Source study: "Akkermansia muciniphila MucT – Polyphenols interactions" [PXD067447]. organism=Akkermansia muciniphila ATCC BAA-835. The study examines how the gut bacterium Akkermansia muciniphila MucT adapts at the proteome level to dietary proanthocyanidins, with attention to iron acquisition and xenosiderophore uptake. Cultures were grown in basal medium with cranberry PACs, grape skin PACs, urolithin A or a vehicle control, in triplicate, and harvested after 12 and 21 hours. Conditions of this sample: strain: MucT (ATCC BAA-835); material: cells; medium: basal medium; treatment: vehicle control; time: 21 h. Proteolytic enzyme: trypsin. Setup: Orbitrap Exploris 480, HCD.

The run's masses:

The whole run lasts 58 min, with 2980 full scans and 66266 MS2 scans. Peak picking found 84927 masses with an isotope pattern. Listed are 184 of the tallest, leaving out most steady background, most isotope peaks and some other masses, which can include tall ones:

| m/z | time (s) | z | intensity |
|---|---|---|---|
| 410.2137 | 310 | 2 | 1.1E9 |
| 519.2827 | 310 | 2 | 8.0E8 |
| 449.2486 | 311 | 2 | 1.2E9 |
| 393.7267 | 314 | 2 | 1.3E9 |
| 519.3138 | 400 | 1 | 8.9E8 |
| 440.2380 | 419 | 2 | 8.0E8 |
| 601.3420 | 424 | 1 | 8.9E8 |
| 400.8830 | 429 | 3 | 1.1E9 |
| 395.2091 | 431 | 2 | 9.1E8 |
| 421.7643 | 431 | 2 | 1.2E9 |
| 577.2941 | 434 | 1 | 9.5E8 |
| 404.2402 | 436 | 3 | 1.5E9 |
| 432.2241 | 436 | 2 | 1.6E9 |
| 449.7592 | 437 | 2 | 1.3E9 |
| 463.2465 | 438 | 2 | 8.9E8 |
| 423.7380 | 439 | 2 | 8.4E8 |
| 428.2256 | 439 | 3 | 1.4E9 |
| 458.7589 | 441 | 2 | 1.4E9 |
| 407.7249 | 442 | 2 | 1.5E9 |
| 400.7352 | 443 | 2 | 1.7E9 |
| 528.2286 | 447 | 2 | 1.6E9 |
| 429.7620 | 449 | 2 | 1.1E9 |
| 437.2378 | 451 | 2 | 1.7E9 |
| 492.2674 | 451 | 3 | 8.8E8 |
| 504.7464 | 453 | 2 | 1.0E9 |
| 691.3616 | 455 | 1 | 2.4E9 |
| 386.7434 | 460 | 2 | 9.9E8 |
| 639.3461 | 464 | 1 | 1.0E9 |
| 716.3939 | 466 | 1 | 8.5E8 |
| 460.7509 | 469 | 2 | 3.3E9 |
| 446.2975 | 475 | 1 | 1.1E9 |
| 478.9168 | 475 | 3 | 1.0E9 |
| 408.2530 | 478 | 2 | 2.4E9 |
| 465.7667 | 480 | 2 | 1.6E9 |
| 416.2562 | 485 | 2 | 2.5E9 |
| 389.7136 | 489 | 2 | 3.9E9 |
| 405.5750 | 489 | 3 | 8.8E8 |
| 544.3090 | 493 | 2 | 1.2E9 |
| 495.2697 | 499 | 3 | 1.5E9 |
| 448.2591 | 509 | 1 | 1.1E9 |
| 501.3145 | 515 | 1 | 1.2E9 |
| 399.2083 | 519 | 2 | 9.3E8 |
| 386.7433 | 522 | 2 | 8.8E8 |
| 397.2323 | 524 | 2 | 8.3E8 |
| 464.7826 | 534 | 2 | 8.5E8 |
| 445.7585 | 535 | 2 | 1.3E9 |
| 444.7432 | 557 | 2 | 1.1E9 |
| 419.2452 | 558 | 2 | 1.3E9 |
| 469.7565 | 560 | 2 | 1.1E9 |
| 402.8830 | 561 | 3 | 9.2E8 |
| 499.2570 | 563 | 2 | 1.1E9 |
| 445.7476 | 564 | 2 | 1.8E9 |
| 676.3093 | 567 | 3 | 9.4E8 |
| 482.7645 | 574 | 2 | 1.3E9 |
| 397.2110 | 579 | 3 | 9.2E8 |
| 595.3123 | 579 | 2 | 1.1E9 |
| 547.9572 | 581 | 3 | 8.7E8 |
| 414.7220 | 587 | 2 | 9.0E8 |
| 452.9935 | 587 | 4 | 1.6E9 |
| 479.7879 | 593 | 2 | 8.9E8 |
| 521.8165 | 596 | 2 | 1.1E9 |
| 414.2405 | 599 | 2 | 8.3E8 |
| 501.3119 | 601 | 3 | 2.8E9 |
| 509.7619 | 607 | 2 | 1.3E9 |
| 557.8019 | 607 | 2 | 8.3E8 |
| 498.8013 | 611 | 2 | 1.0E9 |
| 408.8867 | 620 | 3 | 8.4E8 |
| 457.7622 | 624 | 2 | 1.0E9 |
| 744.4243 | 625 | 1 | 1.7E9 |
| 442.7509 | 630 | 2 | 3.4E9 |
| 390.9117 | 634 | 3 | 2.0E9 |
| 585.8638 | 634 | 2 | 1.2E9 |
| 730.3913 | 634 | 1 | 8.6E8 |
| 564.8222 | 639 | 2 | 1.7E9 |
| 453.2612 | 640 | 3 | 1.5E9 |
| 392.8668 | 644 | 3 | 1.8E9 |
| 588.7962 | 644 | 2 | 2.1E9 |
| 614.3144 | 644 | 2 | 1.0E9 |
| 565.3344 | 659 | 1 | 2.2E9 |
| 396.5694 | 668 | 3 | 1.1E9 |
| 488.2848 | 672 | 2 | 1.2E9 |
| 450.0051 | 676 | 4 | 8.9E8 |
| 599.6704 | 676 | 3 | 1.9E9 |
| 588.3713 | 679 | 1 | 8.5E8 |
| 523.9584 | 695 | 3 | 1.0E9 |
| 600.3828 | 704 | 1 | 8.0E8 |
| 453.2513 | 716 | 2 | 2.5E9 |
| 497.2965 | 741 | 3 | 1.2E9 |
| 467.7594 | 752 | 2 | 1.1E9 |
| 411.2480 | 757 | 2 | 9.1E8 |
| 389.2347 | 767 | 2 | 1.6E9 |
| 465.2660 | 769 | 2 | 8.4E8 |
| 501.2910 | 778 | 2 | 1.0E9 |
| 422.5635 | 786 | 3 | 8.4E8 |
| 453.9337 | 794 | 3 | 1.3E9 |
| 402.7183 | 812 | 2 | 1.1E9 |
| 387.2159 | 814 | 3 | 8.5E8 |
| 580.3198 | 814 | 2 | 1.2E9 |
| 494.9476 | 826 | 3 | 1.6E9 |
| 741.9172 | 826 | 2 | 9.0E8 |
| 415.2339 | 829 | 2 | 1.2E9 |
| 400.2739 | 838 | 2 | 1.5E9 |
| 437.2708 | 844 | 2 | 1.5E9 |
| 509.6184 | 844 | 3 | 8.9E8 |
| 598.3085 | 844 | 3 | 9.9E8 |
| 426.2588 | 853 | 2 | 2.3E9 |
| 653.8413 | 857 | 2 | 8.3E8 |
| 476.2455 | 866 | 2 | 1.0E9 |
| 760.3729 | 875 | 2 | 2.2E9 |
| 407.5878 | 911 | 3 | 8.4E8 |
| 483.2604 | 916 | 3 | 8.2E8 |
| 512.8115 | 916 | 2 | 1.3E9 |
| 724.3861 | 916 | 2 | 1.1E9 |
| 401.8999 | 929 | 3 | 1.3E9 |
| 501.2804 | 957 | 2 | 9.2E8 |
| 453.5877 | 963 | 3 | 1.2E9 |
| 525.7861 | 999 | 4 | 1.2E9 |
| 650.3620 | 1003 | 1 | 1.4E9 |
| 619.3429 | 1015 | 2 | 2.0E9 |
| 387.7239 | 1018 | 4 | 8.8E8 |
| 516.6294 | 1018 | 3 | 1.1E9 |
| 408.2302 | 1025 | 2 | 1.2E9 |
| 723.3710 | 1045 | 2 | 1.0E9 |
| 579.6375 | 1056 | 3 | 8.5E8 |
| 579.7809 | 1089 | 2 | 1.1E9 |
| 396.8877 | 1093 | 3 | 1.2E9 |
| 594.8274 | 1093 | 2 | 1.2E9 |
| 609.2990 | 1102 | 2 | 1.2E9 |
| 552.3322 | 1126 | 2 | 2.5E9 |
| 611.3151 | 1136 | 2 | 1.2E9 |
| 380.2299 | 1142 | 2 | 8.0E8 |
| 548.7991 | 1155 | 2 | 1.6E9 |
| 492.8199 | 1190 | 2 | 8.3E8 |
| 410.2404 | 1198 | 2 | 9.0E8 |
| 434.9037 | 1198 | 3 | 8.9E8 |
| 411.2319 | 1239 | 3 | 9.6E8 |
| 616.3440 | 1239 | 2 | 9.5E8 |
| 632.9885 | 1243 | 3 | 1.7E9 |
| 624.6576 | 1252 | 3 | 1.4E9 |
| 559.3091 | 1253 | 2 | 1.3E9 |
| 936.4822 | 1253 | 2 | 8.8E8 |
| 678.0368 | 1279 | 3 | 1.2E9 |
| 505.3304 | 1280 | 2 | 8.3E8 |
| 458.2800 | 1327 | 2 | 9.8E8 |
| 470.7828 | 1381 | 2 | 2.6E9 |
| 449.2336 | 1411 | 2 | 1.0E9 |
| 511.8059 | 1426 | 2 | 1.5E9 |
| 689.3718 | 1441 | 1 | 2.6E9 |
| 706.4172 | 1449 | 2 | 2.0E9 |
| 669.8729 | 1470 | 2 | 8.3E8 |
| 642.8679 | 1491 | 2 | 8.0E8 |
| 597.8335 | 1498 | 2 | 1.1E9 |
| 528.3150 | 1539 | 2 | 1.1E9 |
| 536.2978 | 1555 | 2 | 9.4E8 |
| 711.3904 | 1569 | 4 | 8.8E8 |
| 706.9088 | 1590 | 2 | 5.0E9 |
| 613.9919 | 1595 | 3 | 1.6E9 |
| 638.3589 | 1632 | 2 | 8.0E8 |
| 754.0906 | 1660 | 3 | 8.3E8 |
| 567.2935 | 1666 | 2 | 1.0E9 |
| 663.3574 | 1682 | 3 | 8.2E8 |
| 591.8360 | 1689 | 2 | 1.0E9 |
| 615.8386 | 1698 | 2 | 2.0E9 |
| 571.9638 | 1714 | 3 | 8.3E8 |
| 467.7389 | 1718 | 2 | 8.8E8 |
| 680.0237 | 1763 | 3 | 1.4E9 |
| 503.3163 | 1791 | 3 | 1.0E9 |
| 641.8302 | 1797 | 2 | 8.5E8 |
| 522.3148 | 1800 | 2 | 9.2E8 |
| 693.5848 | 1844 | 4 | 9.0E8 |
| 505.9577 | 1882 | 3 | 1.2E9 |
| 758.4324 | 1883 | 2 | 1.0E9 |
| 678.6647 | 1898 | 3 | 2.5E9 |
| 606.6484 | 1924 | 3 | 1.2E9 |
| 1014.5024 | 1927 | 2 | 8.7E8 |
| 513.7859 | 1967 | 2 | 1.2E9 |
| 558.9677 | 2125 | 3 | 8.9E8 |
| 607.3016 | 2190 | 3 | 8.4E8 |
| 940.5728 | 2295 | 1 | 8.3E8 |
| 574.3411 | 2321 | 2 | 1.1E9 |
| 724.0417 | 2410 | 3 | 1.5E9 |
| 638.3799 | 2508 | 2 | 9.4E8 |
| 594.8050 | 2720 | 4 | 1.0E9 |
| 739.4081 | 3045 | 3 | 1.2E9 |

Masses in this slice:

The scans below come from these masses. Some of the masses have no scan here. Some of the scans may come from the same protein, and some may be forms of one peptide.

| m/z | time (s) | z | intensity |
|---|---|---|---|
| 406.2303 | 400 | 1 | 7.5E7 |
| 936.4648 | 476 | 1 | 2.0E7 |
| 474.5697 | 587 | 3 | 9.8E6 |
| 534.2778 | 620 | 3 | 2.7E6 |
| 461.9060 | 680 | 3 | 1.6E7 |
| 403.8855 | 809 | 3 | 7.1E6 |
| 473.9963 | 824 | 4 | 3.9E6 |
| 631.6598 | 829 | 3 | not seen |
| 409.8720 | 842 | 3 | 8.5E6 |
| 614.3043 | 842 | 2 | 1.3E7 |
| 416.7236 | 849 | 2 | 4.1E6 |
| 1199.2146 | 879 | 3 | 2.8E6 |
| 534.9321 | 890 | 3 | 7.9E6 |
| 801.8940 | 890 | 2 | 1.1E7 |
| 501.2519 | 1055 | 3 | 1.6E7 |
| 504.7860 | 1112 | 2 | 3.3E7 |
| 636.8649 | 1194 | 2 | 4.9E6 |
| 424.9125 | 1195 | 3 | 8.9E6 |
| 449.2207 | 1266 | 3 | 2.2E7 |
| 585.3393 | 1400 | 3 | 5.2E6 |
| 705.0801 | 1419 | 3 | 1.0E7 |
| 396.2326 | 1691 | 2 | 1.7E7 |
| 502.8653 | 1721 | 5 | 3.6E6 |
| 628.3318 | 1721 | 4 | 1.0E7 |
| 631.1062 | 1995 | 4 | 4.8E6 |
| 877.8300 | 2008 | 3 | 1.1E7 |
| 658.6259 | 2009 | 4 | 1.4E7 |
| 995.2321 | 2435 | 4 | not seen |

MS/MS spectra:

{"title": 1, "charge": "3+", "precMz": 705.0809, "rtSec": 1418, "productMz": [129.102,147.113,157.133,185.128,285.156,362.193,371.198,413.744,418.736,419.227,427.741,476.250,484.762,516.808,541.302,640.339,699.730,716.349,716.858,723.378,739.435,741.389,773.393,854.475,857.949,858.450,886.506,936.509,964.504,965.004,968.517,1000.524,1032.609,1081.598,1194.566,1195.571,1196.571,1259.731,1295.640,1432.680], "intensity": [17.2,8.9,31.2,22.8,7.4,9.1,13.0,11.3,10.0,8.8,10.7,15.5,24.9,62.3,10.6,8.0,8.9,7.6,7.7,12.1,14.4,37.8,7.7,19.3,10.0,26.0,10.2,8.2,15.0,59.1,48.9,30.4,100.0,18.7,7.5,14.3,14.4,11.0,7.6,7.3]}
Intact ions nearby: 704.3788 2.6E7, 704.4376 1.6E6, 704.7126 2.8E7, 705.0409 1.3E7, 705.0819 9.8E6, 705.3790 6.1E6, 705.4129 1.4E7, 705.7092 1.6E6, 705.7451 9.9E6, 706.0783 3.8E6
Ion assignments: none
Peptide: not identified

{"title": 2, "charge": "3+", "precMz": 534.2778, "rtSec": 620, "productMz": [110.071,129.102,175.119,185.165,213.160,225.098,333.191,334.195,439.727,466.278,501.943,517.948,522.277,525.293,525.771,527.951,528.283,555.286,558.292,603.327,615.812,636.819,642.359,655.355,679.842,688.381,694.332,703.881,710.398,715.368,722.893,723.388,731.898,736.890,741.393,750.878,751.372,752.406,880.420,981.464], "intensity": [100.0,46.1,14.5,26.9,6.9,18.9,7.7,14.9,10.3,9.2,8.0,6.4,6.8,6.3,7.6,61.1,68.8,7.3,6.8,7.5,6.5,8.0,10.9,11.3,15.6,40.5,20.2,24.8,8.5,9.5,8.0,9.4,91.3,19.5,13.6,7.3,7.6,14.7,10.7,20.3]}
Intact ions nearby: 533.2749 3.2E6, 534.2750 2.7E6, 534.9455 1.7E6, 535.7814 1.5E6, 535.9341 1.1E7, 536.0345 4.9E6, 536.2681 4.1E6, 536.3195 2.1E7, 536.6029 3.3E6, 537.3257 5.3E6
Ion assignments:
129.102  y1-H2O
185.165  a2
981.464  y10
694.332  y13^2+
880.420  y9
636.819  y12^2+
555.286  y11^2+
750.878  y14^2+
213.160  b2
Peptide: VIDYKTGAASSCEKK via the M+1 peak (90%)
Protein: ATP-dependent nuclease subunit B-like protein (Amuc_1562, B2ULJ6)

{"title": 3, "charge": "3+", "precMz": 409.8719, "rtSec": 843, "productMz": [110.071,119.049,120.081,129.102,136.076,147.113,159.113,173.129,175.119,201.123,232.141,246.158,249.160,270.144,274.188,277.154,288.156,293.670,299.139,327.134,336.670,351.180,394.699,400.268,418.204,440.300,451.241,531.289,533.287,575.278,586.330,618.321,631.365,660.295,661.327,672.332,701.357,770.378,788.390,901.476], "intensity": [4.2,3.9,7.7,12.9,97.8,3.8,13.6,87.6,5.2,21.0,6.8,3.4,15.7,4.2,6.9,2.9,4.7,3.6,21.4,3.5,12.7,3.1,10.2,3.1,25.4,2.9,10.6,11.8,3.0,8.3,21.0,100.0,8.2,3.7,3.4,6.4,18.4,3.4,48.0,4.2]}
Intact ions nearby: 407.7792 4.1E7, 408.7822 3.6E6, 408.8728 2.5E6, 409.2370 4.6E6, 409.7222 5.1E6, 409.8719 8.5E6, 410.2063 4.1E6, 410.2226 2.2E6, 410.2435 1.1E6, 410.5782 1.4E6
Ion assignments:
136.076  Y immonium
788.390  y7
299.139  a2
586.330  y5
701.357  y6
129.102  y1-H2O
451.241  y8^2+
394.699  y7^2+
901.476  y8
147.113  y1
293.670  y5^2+
327.134  b2
770.378  y7-H2O
400.268  y3
351.180  y6^2+
Peptide: YYLSDGERPK (99%)
Protein: FeS assembly protein SufB (Amuc_0488, B2UNV6)

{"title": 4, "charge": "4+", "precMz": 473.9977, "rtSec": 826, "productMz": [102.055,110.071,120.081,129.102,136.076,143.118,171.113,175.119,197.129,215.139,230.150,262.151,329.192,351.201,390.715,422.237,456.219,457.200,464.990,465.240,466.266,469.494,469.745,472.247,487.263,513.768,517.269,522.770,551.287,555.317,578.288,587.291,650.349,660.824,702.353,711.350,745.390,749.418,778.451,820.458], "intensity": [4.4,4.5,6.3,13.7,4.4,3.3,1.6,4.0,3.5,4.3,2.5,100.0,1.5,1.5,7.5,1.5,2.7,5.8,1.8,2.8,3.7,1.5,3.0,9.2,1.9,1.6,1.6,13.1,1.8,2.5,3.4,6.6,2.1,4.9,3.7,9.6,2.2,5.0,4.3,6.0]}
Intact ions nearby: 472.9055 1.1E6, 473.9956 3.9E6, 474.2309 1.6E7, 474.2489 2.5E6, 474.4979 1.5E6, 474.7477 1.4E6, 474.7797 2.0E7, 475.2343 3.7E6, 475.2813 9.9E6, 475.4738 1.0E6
Ion assignments:
262.151  y2
522.770  y9^2+
711.350  y12^2+
472.247  y8^2+
390.715  y7^2+
587.291  y10^2+
120.081  F immonium
660.824  y11^2+
110.071  H immonium
102.055  a1
136.076  Y immonium
215.139  a2
175.119  y1
578.288  y10-H2O^2+
469.745  p-H2O^4+ M+1
555.317  b5-H2O
230.150  int(TK)
487.263  y5
513.768  y9-H2O^2+
517.269  y13^3+
469.494  p-H2O^4+
Peptide: ELTKTFETYHRGPASR (99%)
Protein: Ribosomal RNA small subunit methyltransferase I (rsmI, B2UPG8)
Apparently also in the isolation window: KAVEVAFGK (2+, m/z 474.78): y3 351.201, y4 422.237, y6 650.349, y7 749.418, y8 820.458

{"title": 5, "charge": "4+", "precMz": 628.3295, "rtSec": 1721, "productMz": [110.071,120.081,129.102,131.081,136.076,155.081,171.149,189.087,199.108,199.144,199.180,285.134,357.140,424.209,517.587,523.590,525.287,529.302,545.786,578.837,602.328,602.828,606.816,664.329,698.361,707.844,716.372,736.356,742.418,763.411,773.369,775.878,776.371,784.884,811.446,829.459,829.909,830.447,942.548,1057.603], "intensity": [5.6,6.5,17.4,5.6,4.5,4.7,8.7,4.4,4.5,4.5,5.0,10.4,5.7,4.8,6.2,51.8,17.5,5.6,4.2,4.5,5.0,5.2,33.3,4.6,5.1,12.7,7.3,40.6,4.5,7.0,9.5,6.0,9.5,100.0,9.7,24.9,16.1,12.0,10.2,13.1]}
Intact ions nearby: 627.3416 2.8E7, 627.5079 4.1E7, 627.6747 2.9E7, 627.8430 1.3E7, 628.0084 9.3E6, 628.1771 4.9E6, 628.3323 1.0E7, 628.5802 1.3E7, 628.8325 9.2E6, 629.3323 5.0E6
Ion assignments:
784.884  y14^2+
523.590  y14^3+
736.356  y13^2+
606.816  y10^2+
829.459  b7
525.287  y9^2+
707.844  y12^2+
942.548  b8
811.446  b7-H2O
776.371  y14-NH3^2+
716.372  b6
775.878  y14-H2O^2+
357.140  int(PGSD)
110.071  H immonium
698.361  b6-H2O
155.081  int(PG)
664.329  y11^2+
136.076  Y immonium
Peptide: SWNKLSLIPGSDYPQIADRHGR (90%)
Protein: PDZ domain-containing protein (Amuc_0119, B2ULS0)

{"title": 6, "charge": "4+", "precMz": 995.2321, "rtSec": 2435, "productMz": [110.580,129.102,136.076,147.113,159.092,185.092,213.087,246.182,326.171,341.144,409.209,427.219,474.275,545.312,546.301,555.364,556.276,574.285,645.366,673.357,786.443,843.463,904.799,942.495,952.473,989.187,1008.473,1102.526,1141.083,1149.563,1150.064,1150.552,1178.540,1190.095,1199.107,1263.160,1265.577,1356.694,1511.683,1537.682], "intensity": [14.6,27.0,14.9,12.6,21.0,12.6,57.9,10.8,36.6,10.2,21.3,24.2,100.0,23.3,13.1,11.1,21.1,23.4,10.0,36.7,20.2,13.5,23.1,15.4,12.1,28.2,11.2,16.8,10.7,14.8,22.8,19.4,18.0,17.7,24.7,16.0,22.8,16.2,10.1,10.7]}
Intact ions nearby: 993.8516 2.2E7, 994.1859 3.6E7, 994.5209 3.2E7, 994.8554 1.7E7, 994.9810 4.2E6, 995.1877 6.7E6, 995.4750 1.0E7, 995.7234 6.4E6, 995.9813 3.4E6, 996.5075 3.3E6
Ion assignments: none
Peptide: unknown

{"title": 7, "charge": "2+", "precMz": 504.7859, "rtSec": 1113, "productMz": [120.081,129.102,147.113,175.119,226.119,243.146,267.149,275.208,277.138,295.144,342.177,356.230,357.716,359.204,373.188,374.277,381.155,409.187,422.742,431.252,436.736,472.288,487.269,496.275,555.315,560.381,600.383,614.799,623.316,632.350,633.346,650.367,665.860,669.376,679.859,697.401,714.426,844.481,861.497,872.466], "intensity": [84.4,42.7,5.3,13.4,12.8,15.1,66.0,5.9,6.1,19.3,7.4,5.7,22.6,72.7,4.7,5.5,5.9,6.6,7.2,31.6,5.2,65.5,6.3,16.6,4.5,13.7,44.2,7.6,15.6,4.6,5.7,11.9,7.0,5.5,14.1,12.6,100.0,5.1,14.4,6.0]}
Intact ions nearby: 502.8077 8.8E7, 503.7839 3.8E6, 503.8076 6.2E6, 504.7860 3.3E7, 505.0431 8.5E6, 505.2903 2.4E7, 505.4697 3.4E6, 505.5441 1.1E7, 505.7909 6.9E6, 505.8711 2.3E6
Ion assignments:
714.426  y6
120.081  F immonium
359.204  y3
267.149  a2
472.288  y4
600.383  y5
431.252  y7^2+
357.716  y6^2+
295.144  b2
496.275  p-NH3^2+
243.146  int(NK)
861.497  y7
175.119  y1
697.401  y6-NH3
650.367  b5
342.177  y3-NH3
422.742  y7-NH3^2+
409.187  b3
633.346  b5-NH3
356.230  int(NKL)
632.350  b5-H2O
Peptide: FFNKLPSR (99%)
Protein: PDZ domain-containing protein (Amuc_0119, B2ULS0)

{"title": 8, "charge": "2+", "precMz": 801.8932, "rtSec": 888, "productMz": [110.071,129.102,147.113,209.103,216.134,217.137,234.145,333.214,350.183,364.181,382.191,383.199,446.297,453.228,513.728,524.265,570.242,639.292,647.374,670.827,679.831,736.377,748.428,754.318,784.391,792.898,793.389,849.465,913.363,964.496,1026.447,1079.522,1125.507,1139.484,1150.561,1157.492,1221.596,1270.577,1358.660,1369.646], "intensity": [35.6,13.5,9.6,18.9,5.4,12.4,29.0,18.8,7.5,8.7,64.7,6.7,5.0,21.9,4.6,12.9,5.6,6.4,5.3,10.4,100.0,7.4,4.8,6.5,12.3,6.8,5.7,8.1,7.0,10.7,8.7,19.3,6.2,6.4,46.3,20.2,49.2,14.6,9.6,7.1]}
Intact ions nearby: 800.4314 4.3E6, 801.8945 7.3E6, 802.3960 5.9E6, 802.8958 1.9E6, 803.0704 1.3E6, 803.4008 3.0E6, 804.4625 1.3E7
Ion assignments:
679.831  y13^2+
382.191  b3
1221.596  y12
1150.561  y11
110.071  H immonium
234.145  y2
453.228  b4
1157.492  b11
1079.522  y10
209.103  int(HA)
333.214  y3
1270.577  b12
129.102  y1-H2O
524.265  b5
217.137  a2
964.496  y9
670.827  y13-H2O^2+
147.113  y1
1358.660  y13
364.181  b3-H2O
849.465  y8
736.377  y14^2+
1369.646  b13
754.318  b7
639.292  b6
1139.484  b11-H2O
793.389  p-NH3^2+
570.242  b11-H2O^2+
216.134  y2-H2O
647.374  y6
446.297  y4
748.428  y7
Peptide: MIHAADDTTSNIVSK (99%)
Protein: FeS assembly protein SufB (Amuc_0488, B2UNV6)

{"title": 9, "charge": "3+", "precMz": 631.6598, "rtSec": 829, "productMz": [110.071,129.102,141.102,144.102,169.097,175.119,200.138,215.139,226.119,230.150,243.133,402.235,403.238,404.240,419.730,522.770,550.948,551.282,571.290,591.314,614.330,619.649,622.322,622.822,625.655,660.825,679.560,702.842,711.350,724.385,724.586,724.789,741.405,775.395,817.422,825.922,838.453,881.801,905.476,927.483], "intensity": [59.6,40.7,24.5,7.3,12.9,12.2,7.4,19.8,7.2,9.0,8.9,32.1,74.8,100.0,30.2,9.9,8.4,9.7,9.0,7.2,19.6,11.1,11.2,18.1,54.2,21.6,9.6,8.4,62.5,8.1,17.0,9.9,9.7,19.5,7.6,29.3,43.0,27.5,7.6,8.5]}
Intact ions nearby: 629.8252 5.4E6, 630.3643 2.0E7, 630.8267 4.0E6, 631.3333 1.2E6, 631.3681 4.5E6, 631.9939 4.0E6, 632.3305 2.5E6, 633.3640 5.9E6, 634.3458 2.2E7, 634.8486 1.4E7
The same neutral mass as scan 4, in a different charge state and at about the same time. The peaks in common include scan 4's y1, y9^2+, y11^2+ and y12^2+.
Ion assignments:
711.350  y12^2+
110.071  H immonium
625.655  p-H2O^3+
825.922  y14^2+
660.825  y11^2+
215.139  a2
775.395  y13^2+
175.119  y1
522.770  y9^2+
551.282  y14^3+ M+1
243.133  b2
702.842  y12-NH3^2+
550.948  y14^3+
226.119  int(GPA)
Peptide: ELTKTFETYHRGPASR (90%)
Protein: Ribosomal RNA small subunit methyltransferase I (rsmI, B2UPG8)

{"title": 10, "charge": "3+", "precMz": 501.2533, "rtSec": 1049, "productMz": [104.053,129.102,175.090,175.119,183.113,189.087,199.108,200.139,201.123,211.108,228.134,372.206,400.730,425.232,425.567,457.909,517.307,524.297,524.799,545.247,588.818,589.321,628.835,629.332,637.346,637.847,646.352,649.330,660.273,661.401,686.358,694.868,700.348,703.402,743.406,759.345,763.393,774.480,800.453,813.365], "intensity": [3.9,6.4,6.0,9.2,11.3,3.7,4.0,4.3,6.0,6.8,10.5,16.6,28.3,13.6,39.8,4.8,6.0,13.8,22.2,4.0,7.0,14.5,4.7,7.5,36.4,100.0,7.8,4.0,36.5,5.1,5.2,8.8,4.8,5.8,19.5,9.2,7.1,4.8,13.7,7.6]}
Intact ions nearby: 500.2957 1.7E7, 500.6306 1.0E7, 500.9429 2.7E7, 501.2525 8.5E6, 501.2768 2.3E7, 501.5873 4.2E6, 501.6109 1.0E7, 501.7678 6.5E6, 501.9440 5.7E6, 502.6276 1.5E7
Ion assignments:
660.273  b5
743.406  y6
372.206  y6^2+
759.345  b6
175.119  y1
646.352  y5
629.332  y5-NH3
517.307  y4
545.247  b4
Peptide: RSWDDVPEDVKR (99%)
Protein: FeS assembly protein SufB (Amuc_0488, B2UNV6)

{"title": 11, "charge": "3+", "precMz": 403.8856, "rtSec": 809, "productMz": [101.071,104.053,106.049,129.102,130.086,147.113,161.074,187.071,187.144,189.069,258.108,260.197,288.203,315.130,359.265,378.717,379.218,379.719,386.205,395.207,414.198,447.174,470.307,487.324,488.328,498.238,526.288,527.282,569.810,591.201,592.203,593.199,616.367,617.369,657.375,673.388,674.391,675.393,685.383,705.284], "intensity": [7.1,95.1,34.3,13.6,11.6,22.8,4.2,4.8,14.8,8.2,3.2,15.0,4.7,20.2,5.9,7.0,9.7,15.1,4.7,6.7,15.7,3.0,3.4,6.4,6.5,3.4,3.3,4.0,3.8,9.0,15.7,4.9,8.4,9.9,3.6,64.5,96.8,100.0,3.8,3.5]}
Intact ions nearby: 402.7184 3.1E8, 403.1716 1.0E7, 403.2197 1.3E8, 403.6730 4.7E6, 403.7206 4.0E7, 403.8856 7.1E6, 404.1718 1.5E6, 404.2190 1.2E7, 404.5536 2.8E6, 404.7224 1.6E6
Ion assignments:
675.393  y6
104.053  M immonium
147.113  y1
129.102  y1-H2O
130.086  y1-NH3
101.071  Q immonium
569.810  y10^2+
526.288  y9^2+
Peptide: ASYRGQVIMGK (90%)
Protein: FeS assembly protein SufB (Amuc_0488, B2UNV6)
Apparently also in the isolation window: MGEQVLK (2+, m/z 402.72): b2 189.069, y2 260.197, y3 359.265, y4 487.324, y5 616.367, y6 673.388

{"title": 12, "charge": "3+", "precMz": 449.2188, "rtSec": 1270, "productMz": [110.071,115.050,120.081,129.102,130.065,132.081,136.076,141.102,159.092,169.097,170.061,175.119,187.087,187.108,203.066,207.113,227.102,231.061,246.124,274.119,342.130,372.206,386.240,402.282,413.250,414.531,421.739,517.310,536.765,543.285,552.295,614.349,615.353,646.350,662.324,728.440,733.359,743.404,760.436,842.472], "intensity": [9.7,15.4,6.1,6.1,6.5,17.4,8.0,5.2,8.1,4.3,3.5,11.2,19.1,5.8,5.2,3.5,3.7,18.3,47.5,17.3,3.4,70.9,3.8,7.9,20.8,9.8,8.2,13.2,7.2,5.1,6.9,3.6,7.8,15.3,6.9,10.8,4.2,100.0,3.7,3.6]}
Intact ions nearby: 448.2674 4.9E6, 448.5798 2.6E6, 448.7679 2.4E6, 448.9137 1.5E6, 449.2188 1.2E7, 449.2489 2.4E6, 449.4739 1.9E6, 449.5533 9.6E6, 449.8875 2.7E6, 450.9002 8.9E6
Against scan 10, the neutral mass is about 156.10 Da lighter. Shared peaks include that scan's y1, y4, y5, y6 and y6^2+.
Ion assignments:
743.404  y6
372.206  y6^2+
246.124  a2
231.061  int(DD)
274.119  b2
646.350  y5
517.310  y4
175.119  y1
421.739  y7^2+
159.092  W immonium
402.282  y3
536.765  y9^2+
203.066  int(DD-CO)
227.102  int(PE)
842.472  y7
342.130  int(PED)
Peptide: SWDDVPEDVKR (99%)
Protein: FeS assembly protein SufB (Amuc_0488, B2UNV6)

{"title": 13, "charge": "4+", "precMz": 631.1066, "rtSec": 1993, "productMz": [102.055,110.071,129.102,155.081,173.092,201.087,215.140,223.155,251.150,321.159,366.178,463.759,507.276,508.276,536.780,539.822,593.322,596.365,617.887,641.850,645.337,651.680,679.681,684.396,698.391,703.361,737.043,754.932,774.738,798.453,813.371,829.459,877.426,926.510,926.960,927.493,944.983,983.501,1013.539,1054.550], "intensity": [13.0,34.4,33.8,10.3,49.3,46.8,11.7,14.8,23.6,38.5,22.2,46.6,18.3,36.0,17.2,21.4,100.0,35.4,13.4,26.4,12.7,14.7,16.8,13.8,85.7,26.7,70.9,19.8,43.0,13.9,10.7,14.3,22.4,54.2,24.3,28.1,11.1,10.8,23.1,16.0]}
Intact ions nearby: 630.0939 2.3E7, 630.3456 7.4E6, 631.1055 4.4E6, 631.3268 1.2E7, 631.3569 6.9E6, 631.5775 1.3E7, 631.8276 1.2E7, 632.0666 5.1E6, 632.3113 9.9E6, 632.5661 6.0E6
Ion assignments:
593.322  b11^2+
698.391  b13^2+
926.510  y8
463.759  y8^2+
508.276  y4
110.071  H immonium
129.102  y1-H2O
641.850  b12^2+
251.150  b2
1013.539  y9
366.178  b3
754.932  b14^2+
507.276  y9^2+
536.780  b10^2+
1054.550  b10-H2O
223.155  a2
829.459  y7
798.453  b15^2+
645.337  y5
983.501  b9-H2O
Peptide: HLDPLGRPDALPLLSPALHPYTK (99%)
Protein: ATP-dependent nuclease subunit B-like protein (Amuc_1562, B2ULJ6)

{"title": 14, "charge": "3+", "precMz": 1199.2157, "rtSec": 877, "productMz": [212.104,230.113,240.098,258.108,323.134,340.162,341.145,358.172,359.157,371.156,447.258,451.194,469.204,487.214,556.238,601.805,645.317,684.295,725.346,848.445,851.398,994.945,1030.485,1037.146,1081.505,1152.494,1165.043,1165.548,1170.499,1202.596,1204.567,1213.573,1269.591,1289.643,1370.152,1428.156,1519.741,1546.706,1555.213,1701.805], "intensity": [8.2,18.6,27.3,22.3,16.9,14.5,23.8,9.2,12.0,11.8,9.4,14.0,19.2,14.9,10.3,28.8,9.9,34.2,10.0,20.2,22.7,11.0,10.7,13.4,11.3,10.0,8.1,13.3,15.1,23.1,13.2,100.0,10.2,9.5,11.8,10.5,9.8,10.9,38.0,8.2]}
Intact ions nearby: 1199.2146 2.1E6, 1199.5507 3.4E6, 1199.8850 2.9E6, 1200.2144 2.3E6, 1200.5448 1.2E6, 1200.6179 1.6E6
Ion assignments:
1213.573  y26^2+
1555.213  y33^2+
601.805  y13^2+
240.098  b2-H2O
341.145  b3-H2O
1202.596  y13
851.398  y18^2+
258.108  b2
848.445  y9
469.204  b4-H2O
230.113  a2
1170.499  b11
487.214  b4
340.162  int(QTQ-H2O)
1165.548  y25^2+ M+1
1204.567  y26-H2O^2+
359.157  b3
1370.152  y29^2+
371.156  int(PSAD)
994.945  y21^2+
1546.706  y33-NH3^2+
1030.485  y22^2+
556.238  int(PSADGQ)
1152.494  b11-H2O
645.317  y14^2+
1289.643  y14
447.258  y5
358.172  int(QTQ)
1701.805  y18
1165.043  y25^2+
Peptide: EQTQPSADGQQPPATAGETPDEASPAADGKTDKASAA (90%)
Protein: PDZ domain-containing protein (Amuc_0119, B2ULS0)

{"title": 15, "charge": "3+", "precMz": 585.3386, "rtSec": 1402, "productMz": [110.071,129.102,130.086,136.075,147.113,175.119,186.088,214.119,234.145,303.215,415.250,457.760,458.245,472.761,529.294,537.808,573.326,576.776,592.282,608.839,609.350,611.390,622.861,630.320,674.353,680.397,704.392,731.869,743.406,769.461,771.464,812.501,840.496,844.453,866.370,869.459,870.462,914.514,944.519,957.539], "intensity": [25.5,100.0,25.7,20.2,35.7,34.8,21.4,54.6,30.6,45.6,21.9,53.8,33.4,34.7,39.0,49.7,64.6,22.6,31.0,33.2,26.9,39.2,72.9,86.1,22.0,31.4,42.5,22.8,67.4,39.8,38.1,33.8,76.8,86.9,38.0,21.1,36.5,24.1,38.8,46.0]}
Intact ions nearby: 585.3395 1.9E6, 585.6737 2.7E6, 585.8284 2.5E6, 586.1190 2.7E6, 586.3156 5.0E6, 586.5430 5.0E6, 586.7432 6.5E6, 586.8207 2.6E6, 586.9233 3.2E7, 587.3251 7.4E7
Ion assignments:
129.102  y1-H2O
840.496  b8
622.861  b12^2+
573.326  b11^2+
457.760  y8^2+
537.808  b10^2+
704.392  b13^2+
769.461  b7
611.390  b5
529.294  b10-NH3^2+
147.113  y1
812.501  a8
680.397  y6
234.145  y2
130.086  y1-NH3
110.071  H immonium
914.514  y8
136.075  Y immonium
Peptide: RIILDTGAPHAVYISK (99%)
Protein: PDZ domain-containing protein (Amuc_0119, B2ULS0)
Apparently also in the isolation window: VNLTITAGPER (2+, m/z 585.83): y1 175.119, b2 214.119, y6 630.320, y7 743.406, y8 844.453, y9 957.539

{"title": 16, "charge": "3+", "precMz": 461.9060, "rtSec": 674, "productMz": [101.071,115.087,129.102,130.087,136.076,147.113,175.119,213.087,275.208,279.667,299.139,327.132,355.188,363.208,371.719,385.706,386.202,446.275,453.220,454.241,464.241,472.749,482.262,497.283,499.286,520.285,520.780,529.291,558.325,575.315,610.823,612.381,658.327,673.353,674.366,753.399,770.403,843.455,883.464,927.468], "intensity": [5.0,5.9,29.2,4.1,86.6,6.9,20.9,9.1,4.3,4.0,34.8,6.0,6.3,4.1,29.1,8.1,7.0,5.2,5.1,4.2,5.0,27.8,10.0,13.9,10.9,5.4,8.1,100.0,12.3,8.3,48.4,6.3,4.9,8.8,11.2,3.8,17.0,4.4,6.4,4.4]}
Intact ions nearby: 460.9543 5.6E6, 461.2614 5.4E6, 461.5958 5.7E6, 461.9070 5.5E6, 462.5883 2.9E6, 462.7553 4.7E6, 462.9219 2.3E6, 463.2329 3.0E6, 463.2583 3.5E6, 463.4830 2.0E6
Relative to scan 3, this peptide measures about 156.10 Da heavier. The peaks in common include that scan's b2. Moved by the same mass, divided by the ion's charge: that scan's y5^2+ to 371.719 (y6^2+ here), y7^2+ to 472.749 (y8^2+ here), y8^2+ to 529.291 (y9^2+ here).
Ion assignments:
529.291  y9^2+
136.076  Y immonium
610.823  y10^2+
299.139  a2
371.719  y6^2+
472.749  y8^2+
175.119  y1
520.780  y9-NH3^2+
327.132  b2
520.285  y9-H2O^2+
927.468  y8-NH3
363.208  y6-NH3^2+
Peptide: YYLSDGERPKR (99%)
Protein: FeS assembly protein SufB (Amuc_0488, B2UNV6)
Apparently also in the isolation window: KLEQLPDGPEKK (3+, m/z 461.26): y1 147.113, y2 275.208, b4 499.286, y5 558.325, y6 673.353, y7 770.403

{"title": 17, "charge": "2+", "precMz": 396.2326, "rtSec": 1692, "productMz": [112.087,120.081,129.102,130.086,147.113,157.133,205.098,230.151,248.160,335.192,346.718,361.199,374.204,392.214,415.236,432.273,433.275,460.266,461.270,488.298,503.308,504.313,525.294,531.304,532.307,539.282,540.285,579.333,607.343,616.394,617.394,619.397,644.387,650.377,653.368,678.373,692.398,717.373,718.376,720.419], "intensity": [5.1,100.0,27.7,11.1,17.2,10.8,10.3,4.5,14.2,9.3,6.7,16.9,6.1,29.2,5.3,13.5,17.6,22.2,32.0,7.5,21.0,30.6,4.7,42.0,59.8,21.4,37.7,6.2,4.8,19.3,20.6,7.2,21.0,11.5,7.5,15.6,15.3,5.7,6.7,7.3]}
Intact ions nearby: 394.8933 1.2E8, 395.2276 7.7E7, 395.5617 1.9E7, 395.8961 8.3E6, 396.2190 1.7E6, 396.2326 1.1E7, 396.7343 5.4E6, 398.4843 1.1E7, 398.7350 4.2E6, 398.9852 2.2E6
Ion assignments:
120.081  F immonium
531.304  b4
129.102  y1-H2O
644.387  y6
503.308  a4
147.113  y1
130.086  y1-NH3
112.087  R-NH3 immonium
Peptide: FINRGGK (45%) or FLNRGGK (45%)
Protein: Enterotoxin (AMLFYP55_02508, A0A6N2TD68)

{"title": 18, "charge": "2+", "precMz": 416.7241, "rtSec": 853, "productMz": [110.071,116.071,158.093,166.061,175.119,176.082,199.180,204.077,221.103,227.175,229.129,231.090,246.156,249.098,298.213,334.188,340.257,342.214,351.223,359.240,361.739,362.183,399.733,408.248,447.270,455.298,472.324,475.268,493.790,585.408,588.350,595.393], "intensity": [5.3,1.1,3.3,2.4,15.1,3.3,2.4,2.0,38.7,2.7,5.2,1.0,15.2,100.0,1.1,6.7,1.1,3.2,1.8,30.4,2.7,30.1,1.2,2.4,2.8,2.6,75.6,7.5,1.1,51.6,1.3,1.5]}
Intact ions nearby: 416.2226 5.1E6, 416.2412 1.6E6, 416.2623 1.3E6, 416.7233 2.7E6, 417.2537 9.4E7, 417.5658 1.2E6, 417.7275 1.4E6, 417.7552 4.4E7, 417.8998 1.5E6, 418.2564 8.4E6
Ion assignments: none
Peptide: no peptide assigned

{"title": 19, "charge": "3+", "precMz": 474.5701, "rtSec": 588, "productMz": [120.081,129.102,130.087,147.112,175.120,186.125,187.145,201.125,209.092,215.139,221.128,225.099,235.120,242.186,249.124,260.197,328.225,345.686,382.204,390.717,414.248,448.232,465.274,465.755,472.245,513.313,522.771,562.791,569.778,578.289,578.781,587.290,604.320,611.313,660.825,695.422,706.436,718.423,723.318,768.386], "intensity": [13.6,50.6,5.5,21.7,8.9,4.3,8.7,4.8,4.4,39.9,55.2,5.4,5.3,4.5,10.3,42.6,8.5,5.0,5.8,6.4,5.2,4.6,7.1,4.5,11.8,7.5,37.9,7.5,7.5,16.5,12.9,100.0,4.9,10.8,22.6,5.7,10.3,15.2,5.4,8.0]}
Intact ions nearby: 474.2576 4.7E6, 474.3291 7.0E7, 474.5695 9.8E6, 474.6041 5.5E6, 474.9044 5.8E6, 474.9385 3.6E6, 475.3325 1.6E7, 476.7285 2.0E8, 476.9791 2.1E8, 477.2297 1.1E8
Compared with scan 9, this peptide measures about 471.27 Da lighter. Recurring here: scan 9's y1, y9^2+ and y11^2+.
Ion assignments:
587.290  y10^2+
221.128  a2
522.771  y9^2+
660.825  y11^2+
578.289  y10-H2O^2+
120.081  F immonium
578.781  y10-NH3^2+
472.245  y8^2+
249.124  b2
175.120  y1
390.717  y7^2+
382.204  y7-NH3^2+
Peptide: TFETYHRGPASR (99%)
Protein: Ribosomal RNA small subunit methyltransferase I (rsmI, B2UPG8)

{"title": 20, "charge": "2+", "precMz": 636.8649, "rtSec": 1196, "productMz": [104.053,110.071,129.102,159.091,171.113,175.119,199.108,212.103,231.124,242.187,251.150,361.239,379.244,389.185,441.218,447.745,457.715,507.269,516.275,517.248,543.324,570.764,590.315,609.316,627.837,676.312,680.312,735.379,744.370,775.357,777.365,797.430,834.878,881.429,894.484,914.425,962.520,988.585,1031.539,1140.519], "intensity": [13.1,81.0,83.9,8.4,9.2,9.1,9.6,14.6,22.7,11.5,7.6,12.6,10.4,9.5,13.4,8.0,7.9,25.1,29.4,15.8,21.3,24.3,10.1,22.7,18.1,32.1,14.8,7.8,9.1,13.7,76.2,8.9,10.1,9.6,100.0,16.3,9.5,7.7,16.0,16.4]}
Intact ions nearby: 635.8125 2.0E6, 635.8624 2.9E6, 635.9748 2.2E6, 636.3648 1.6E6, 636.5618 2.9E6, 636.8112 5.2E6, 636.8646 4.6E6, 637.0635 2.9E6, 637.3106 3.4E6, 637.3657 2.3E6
Ion assignments:
894.484  y7
110.071  H immonium
516.275  y8^2+
1031.539  y8
361.239  b3-H2O
242.187  b2
379.244  b3
175.119  y1
797.430  y6
447.745  y7^2+
Peptide: LKHPLQAYFR (90%)
Protein: FeS assembly protein SufB (Amuc_0488, B2UNV6)
Apparently also in the isolation window: MKNQEIHLPTPNPEHPYGGGNGR (4+, m/z 636.56): y6 517.248, y7 680.312, b6 744.370, y8 777.365, b7 881.429, y9 914.425, y11 1140.519

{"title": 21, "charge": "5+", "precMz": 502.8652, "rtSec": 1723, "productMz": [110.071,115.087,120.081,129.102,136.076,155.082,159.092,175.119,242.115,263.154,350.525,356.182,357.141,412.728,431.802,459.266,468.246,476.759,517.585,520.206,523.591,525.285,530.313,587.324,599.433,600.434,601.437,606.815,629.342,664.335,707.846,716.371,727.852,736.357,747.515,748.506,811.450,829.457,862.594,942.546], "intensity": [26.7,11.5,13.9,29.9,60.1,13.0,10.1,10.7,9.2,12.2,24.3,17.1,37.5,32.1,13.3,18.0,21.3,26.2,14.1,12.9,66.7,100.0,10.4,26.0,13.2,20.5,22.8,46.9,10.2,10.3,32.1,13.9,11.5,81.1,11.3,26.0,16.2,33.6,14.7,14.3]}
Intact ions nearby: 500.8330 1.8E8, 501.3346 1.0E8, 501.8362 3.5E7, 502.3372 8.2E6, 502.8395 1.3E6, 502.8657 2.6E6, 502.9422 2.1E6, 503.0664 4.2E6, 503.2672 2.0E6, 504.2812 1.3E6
The same neutral mass as scan 5, at another charge and at about the same time. Shared peaks include scan 5's b7, b8, y9^2+, y10^2+, y11^2+, y12^2+, y13^2+ and y14^3+.
Ion assignments:
525.285  y9^2+
736.357  y13^2+
523.591  y14^3+
136.076  Y immonium
606.815  y10^2+
357.141  int(PGSD)
829.457  b7
412.728  y7^2+
707.846  y12^2+
110.071  H immonium
476.759  y8^2+
350.525  y9^3+
468.246  y8-NH3^2+
811.450  b7-H2O
942.546  b8
716.371  b6
155.082  int(PG)
520.206  int(PGSDY)
263.154  y4^2+
175.119  y1
664.335  y11^2+
629.342  b5
159.092  W immonium
242.115  int(PGS)
Peptide: SWNKLSLIPGSDYPQIADRHGR (99%)
Protein: PDZ domain-containing protein (Amuc_0119, B2ULS0)

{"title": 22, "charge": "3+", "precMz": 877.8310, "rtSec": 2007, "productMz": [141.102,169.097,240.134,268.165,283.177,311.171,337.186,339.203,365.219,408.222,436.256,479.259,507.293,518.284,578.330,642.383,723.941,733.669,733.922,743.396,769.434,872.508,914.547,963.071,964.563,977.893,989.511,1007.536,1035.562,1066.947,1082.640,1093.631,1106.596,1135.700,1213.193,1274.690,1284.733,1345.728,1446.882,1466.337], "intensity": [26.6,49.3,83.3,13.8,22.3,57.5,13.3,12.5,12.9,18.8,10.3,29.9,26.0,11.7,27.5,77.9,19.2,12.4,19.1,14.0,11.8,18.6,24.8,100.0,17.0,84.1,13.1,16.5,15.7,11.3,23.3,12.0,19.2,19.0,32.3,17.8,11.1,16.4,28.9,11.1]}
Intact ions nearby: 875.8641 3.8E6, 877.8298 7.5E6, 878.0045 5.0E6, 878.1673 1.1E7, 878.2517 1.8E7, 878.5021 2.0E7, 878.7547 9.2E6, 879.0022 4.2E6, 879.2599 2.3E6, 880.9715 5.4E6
Ion assignments:
872.508  y17^2+
769.434  y8
Peptide: LAAEFAERPPRGEIVLLVGGVNAPR (60%) or something unlisted (40%)
Protein: Ribosomal RNA small subunit methyltransferase I (rsmI, B2UPG8), if the peptide is right

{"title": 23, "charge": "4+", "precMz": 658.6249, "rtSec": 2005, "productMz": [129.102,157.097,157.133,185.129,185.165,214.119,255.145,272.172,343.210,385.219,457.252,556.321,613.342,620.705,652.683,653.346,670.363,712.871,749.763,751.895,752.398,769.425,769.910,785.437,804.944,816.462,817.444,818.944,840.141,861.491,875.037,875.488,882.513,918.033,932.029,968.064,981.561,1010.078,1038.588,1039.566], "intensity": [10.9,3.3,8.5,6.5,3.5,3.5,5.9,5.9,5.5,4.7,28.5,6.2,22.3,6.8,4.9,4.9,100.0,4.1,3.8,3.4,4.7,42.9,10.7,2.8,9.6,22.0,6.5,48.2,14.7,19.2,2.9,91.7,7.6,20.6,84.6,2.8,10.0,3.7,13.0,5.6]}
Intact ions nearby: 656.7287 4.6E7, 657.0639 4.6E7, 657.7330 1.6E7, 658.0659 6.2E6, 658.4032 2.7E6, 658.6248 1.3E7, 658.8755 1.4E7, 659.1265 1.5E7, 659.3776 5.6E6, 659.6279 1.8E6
Ion assignments:
670.363  y7
875.488  b16^2+
932.029  b17^2+
818.944  b15^2+
769.425  y8
457.252  y4
613.342  y6
816.462  y23^3+
840.141  y24^3+
1038.588  b20^2+
129.102  int(VG-CO)
981.561  b18^2+
157.133  a2
882.513  y9
185.129  b2
556.321  y5
272.172  y2
255.145  y2-NH3
343.210  y3
385.219  y8^2+
752.398  y8-NH3
712.871  b13^2+
749.763  y21^3+
1010.078  b19^2+
214.119  int(VN)
157.097  int(VG)
Peptide: LAAEFAERPPRGEIVLLVGGVNAPR (99%)
Protein: Ribosomal RNA small subunit methyltransferase I (rsmI, B2UPG8)

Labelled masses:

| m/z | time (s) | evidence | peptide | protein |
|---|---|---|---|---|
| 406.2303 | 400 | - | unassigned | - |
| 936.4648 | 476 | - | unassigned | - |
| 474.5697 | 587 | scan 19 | TFETYHRGPASR | rsmI |
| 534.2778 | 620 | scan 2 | VIDYKTGAASSCEKK via the M+1 peak | ATP-dependent nuclease subunit B-like protein (B2ULJ6) |
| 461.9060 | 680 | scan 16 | YYLSDGERPKR | FeS assembly protein SufB (B2UNV6) |
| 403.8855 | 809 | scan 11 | ASYRGQVIMGK | FeS assembly protein SufB (B2UNV6) |
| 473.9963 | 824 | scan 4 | ELTKTFETYHRGPASR | rsmI |
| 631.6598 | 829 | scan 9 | ELTKTFETYHRGPASR | rsmI |
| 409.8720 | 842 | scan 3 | YYLSDGERPK | FeS assembly protein SufB (B2UNV6) |
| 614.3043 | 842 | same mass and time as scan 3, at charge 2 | YYLSDGERPK | FeS assembly protein SufB (B2UNV6) |
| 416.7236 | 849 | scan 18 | unassigned | - |
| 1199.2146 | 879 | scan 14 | EQTQPSADGQQPPATAGETPDEASPAADGKTDKASAA | PDZ domain-containing protein (B2ULS0) |
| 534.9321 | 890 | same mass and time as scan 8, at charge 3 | MIHAADDTTSNIVSK | FeS assembly protein SufB (B2UNV6) |
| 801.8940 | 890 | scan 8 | MIHAADDTTSNIVSK | FeS assembly protein SufB (B2UNV6) |
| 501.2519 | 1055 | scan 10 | RSWDDVPEDVKR | FeS assembly protein SufB (B2UNV6) |
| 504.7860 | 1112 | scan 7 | FFNKLPSR | PDZ domain-containing protein (B2ULS0) |
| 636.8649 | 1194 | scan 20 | LKHPLQAYFR | FeS assembly protein SufB (B2UNV6) |
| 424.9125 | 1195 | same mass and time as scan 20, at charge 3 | LKHPLQAYFR | FeS assembly protein SufB (B2UNV6) |
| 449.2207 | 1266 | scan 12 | SWDDVPEDVKR | FeS assembly protein SufB (B2UNV6) |
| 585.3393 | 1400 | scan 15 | RIILDTGAPHAVYISK | PDZ domain-containing protein (B2ULS0) |
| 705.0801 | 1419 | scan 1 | unassigned | - |
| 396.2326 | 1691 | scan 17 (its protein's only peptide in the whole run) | FINRGGK (I or L uncertain) | Enterotoxin (A0A6N2TD68) (rests on one peptide) |
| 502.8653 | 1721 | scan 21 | SWNKLSLIPGSDYPQIADRHGR | PDZ domain-containing protein (B2ULS0) |
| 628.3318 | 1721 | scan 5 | SWNKLSLIPGSDYPQIADRHGR | PDZ domain-containing protein (B2ULS0) |
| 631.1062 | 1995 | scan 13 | HLDPLGRPDALPLLSPALHPYTK | ATP-dependent nuclease subunit B-like protein (B2ULJ6) |
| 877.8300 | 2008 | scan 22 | LAAEFAERPPRGEIVLLVGGVNAPR (uncertain) | rsmI, if the peptide is right |
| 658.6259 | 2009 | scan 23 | LAAEFAERPPRGEIVLLVGGVNAPR | rsmI |
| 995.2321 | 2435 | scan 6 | unassigned | - |

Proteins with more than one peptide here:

- Scans 2 and 13: 2 peptides of ATP-dependent nuclease subunit B-like protein (Amuc_1562, B2ULJ6). These scans cover residues 793-830 of its 957 residues.
- Scans 3, 8, 10, 11, 12, 16 and 20: 7 peptides of FeS assembly protein SufB (Amuc_0488, B2UNV6). These scans cover residues 93-114, 207-216, 344-358 and 367-377 of its 478 residues.
- Scans 4, 9, 19 and 23: 3 peptides of Ribosomal RNA small subunit methyltransferase I (rsmI, B2UPG8). These scans cover residues 190-230 of its 233 residues. Scan 22 may belong here too.
- Scans 5, 7, 14, 15 and 21: 4 peptides of PDZ domain-containing protein (Amuc_0119, B2ULS0). These scans cover residues 139-146, 149-186 and 403-439 of its 439 residues.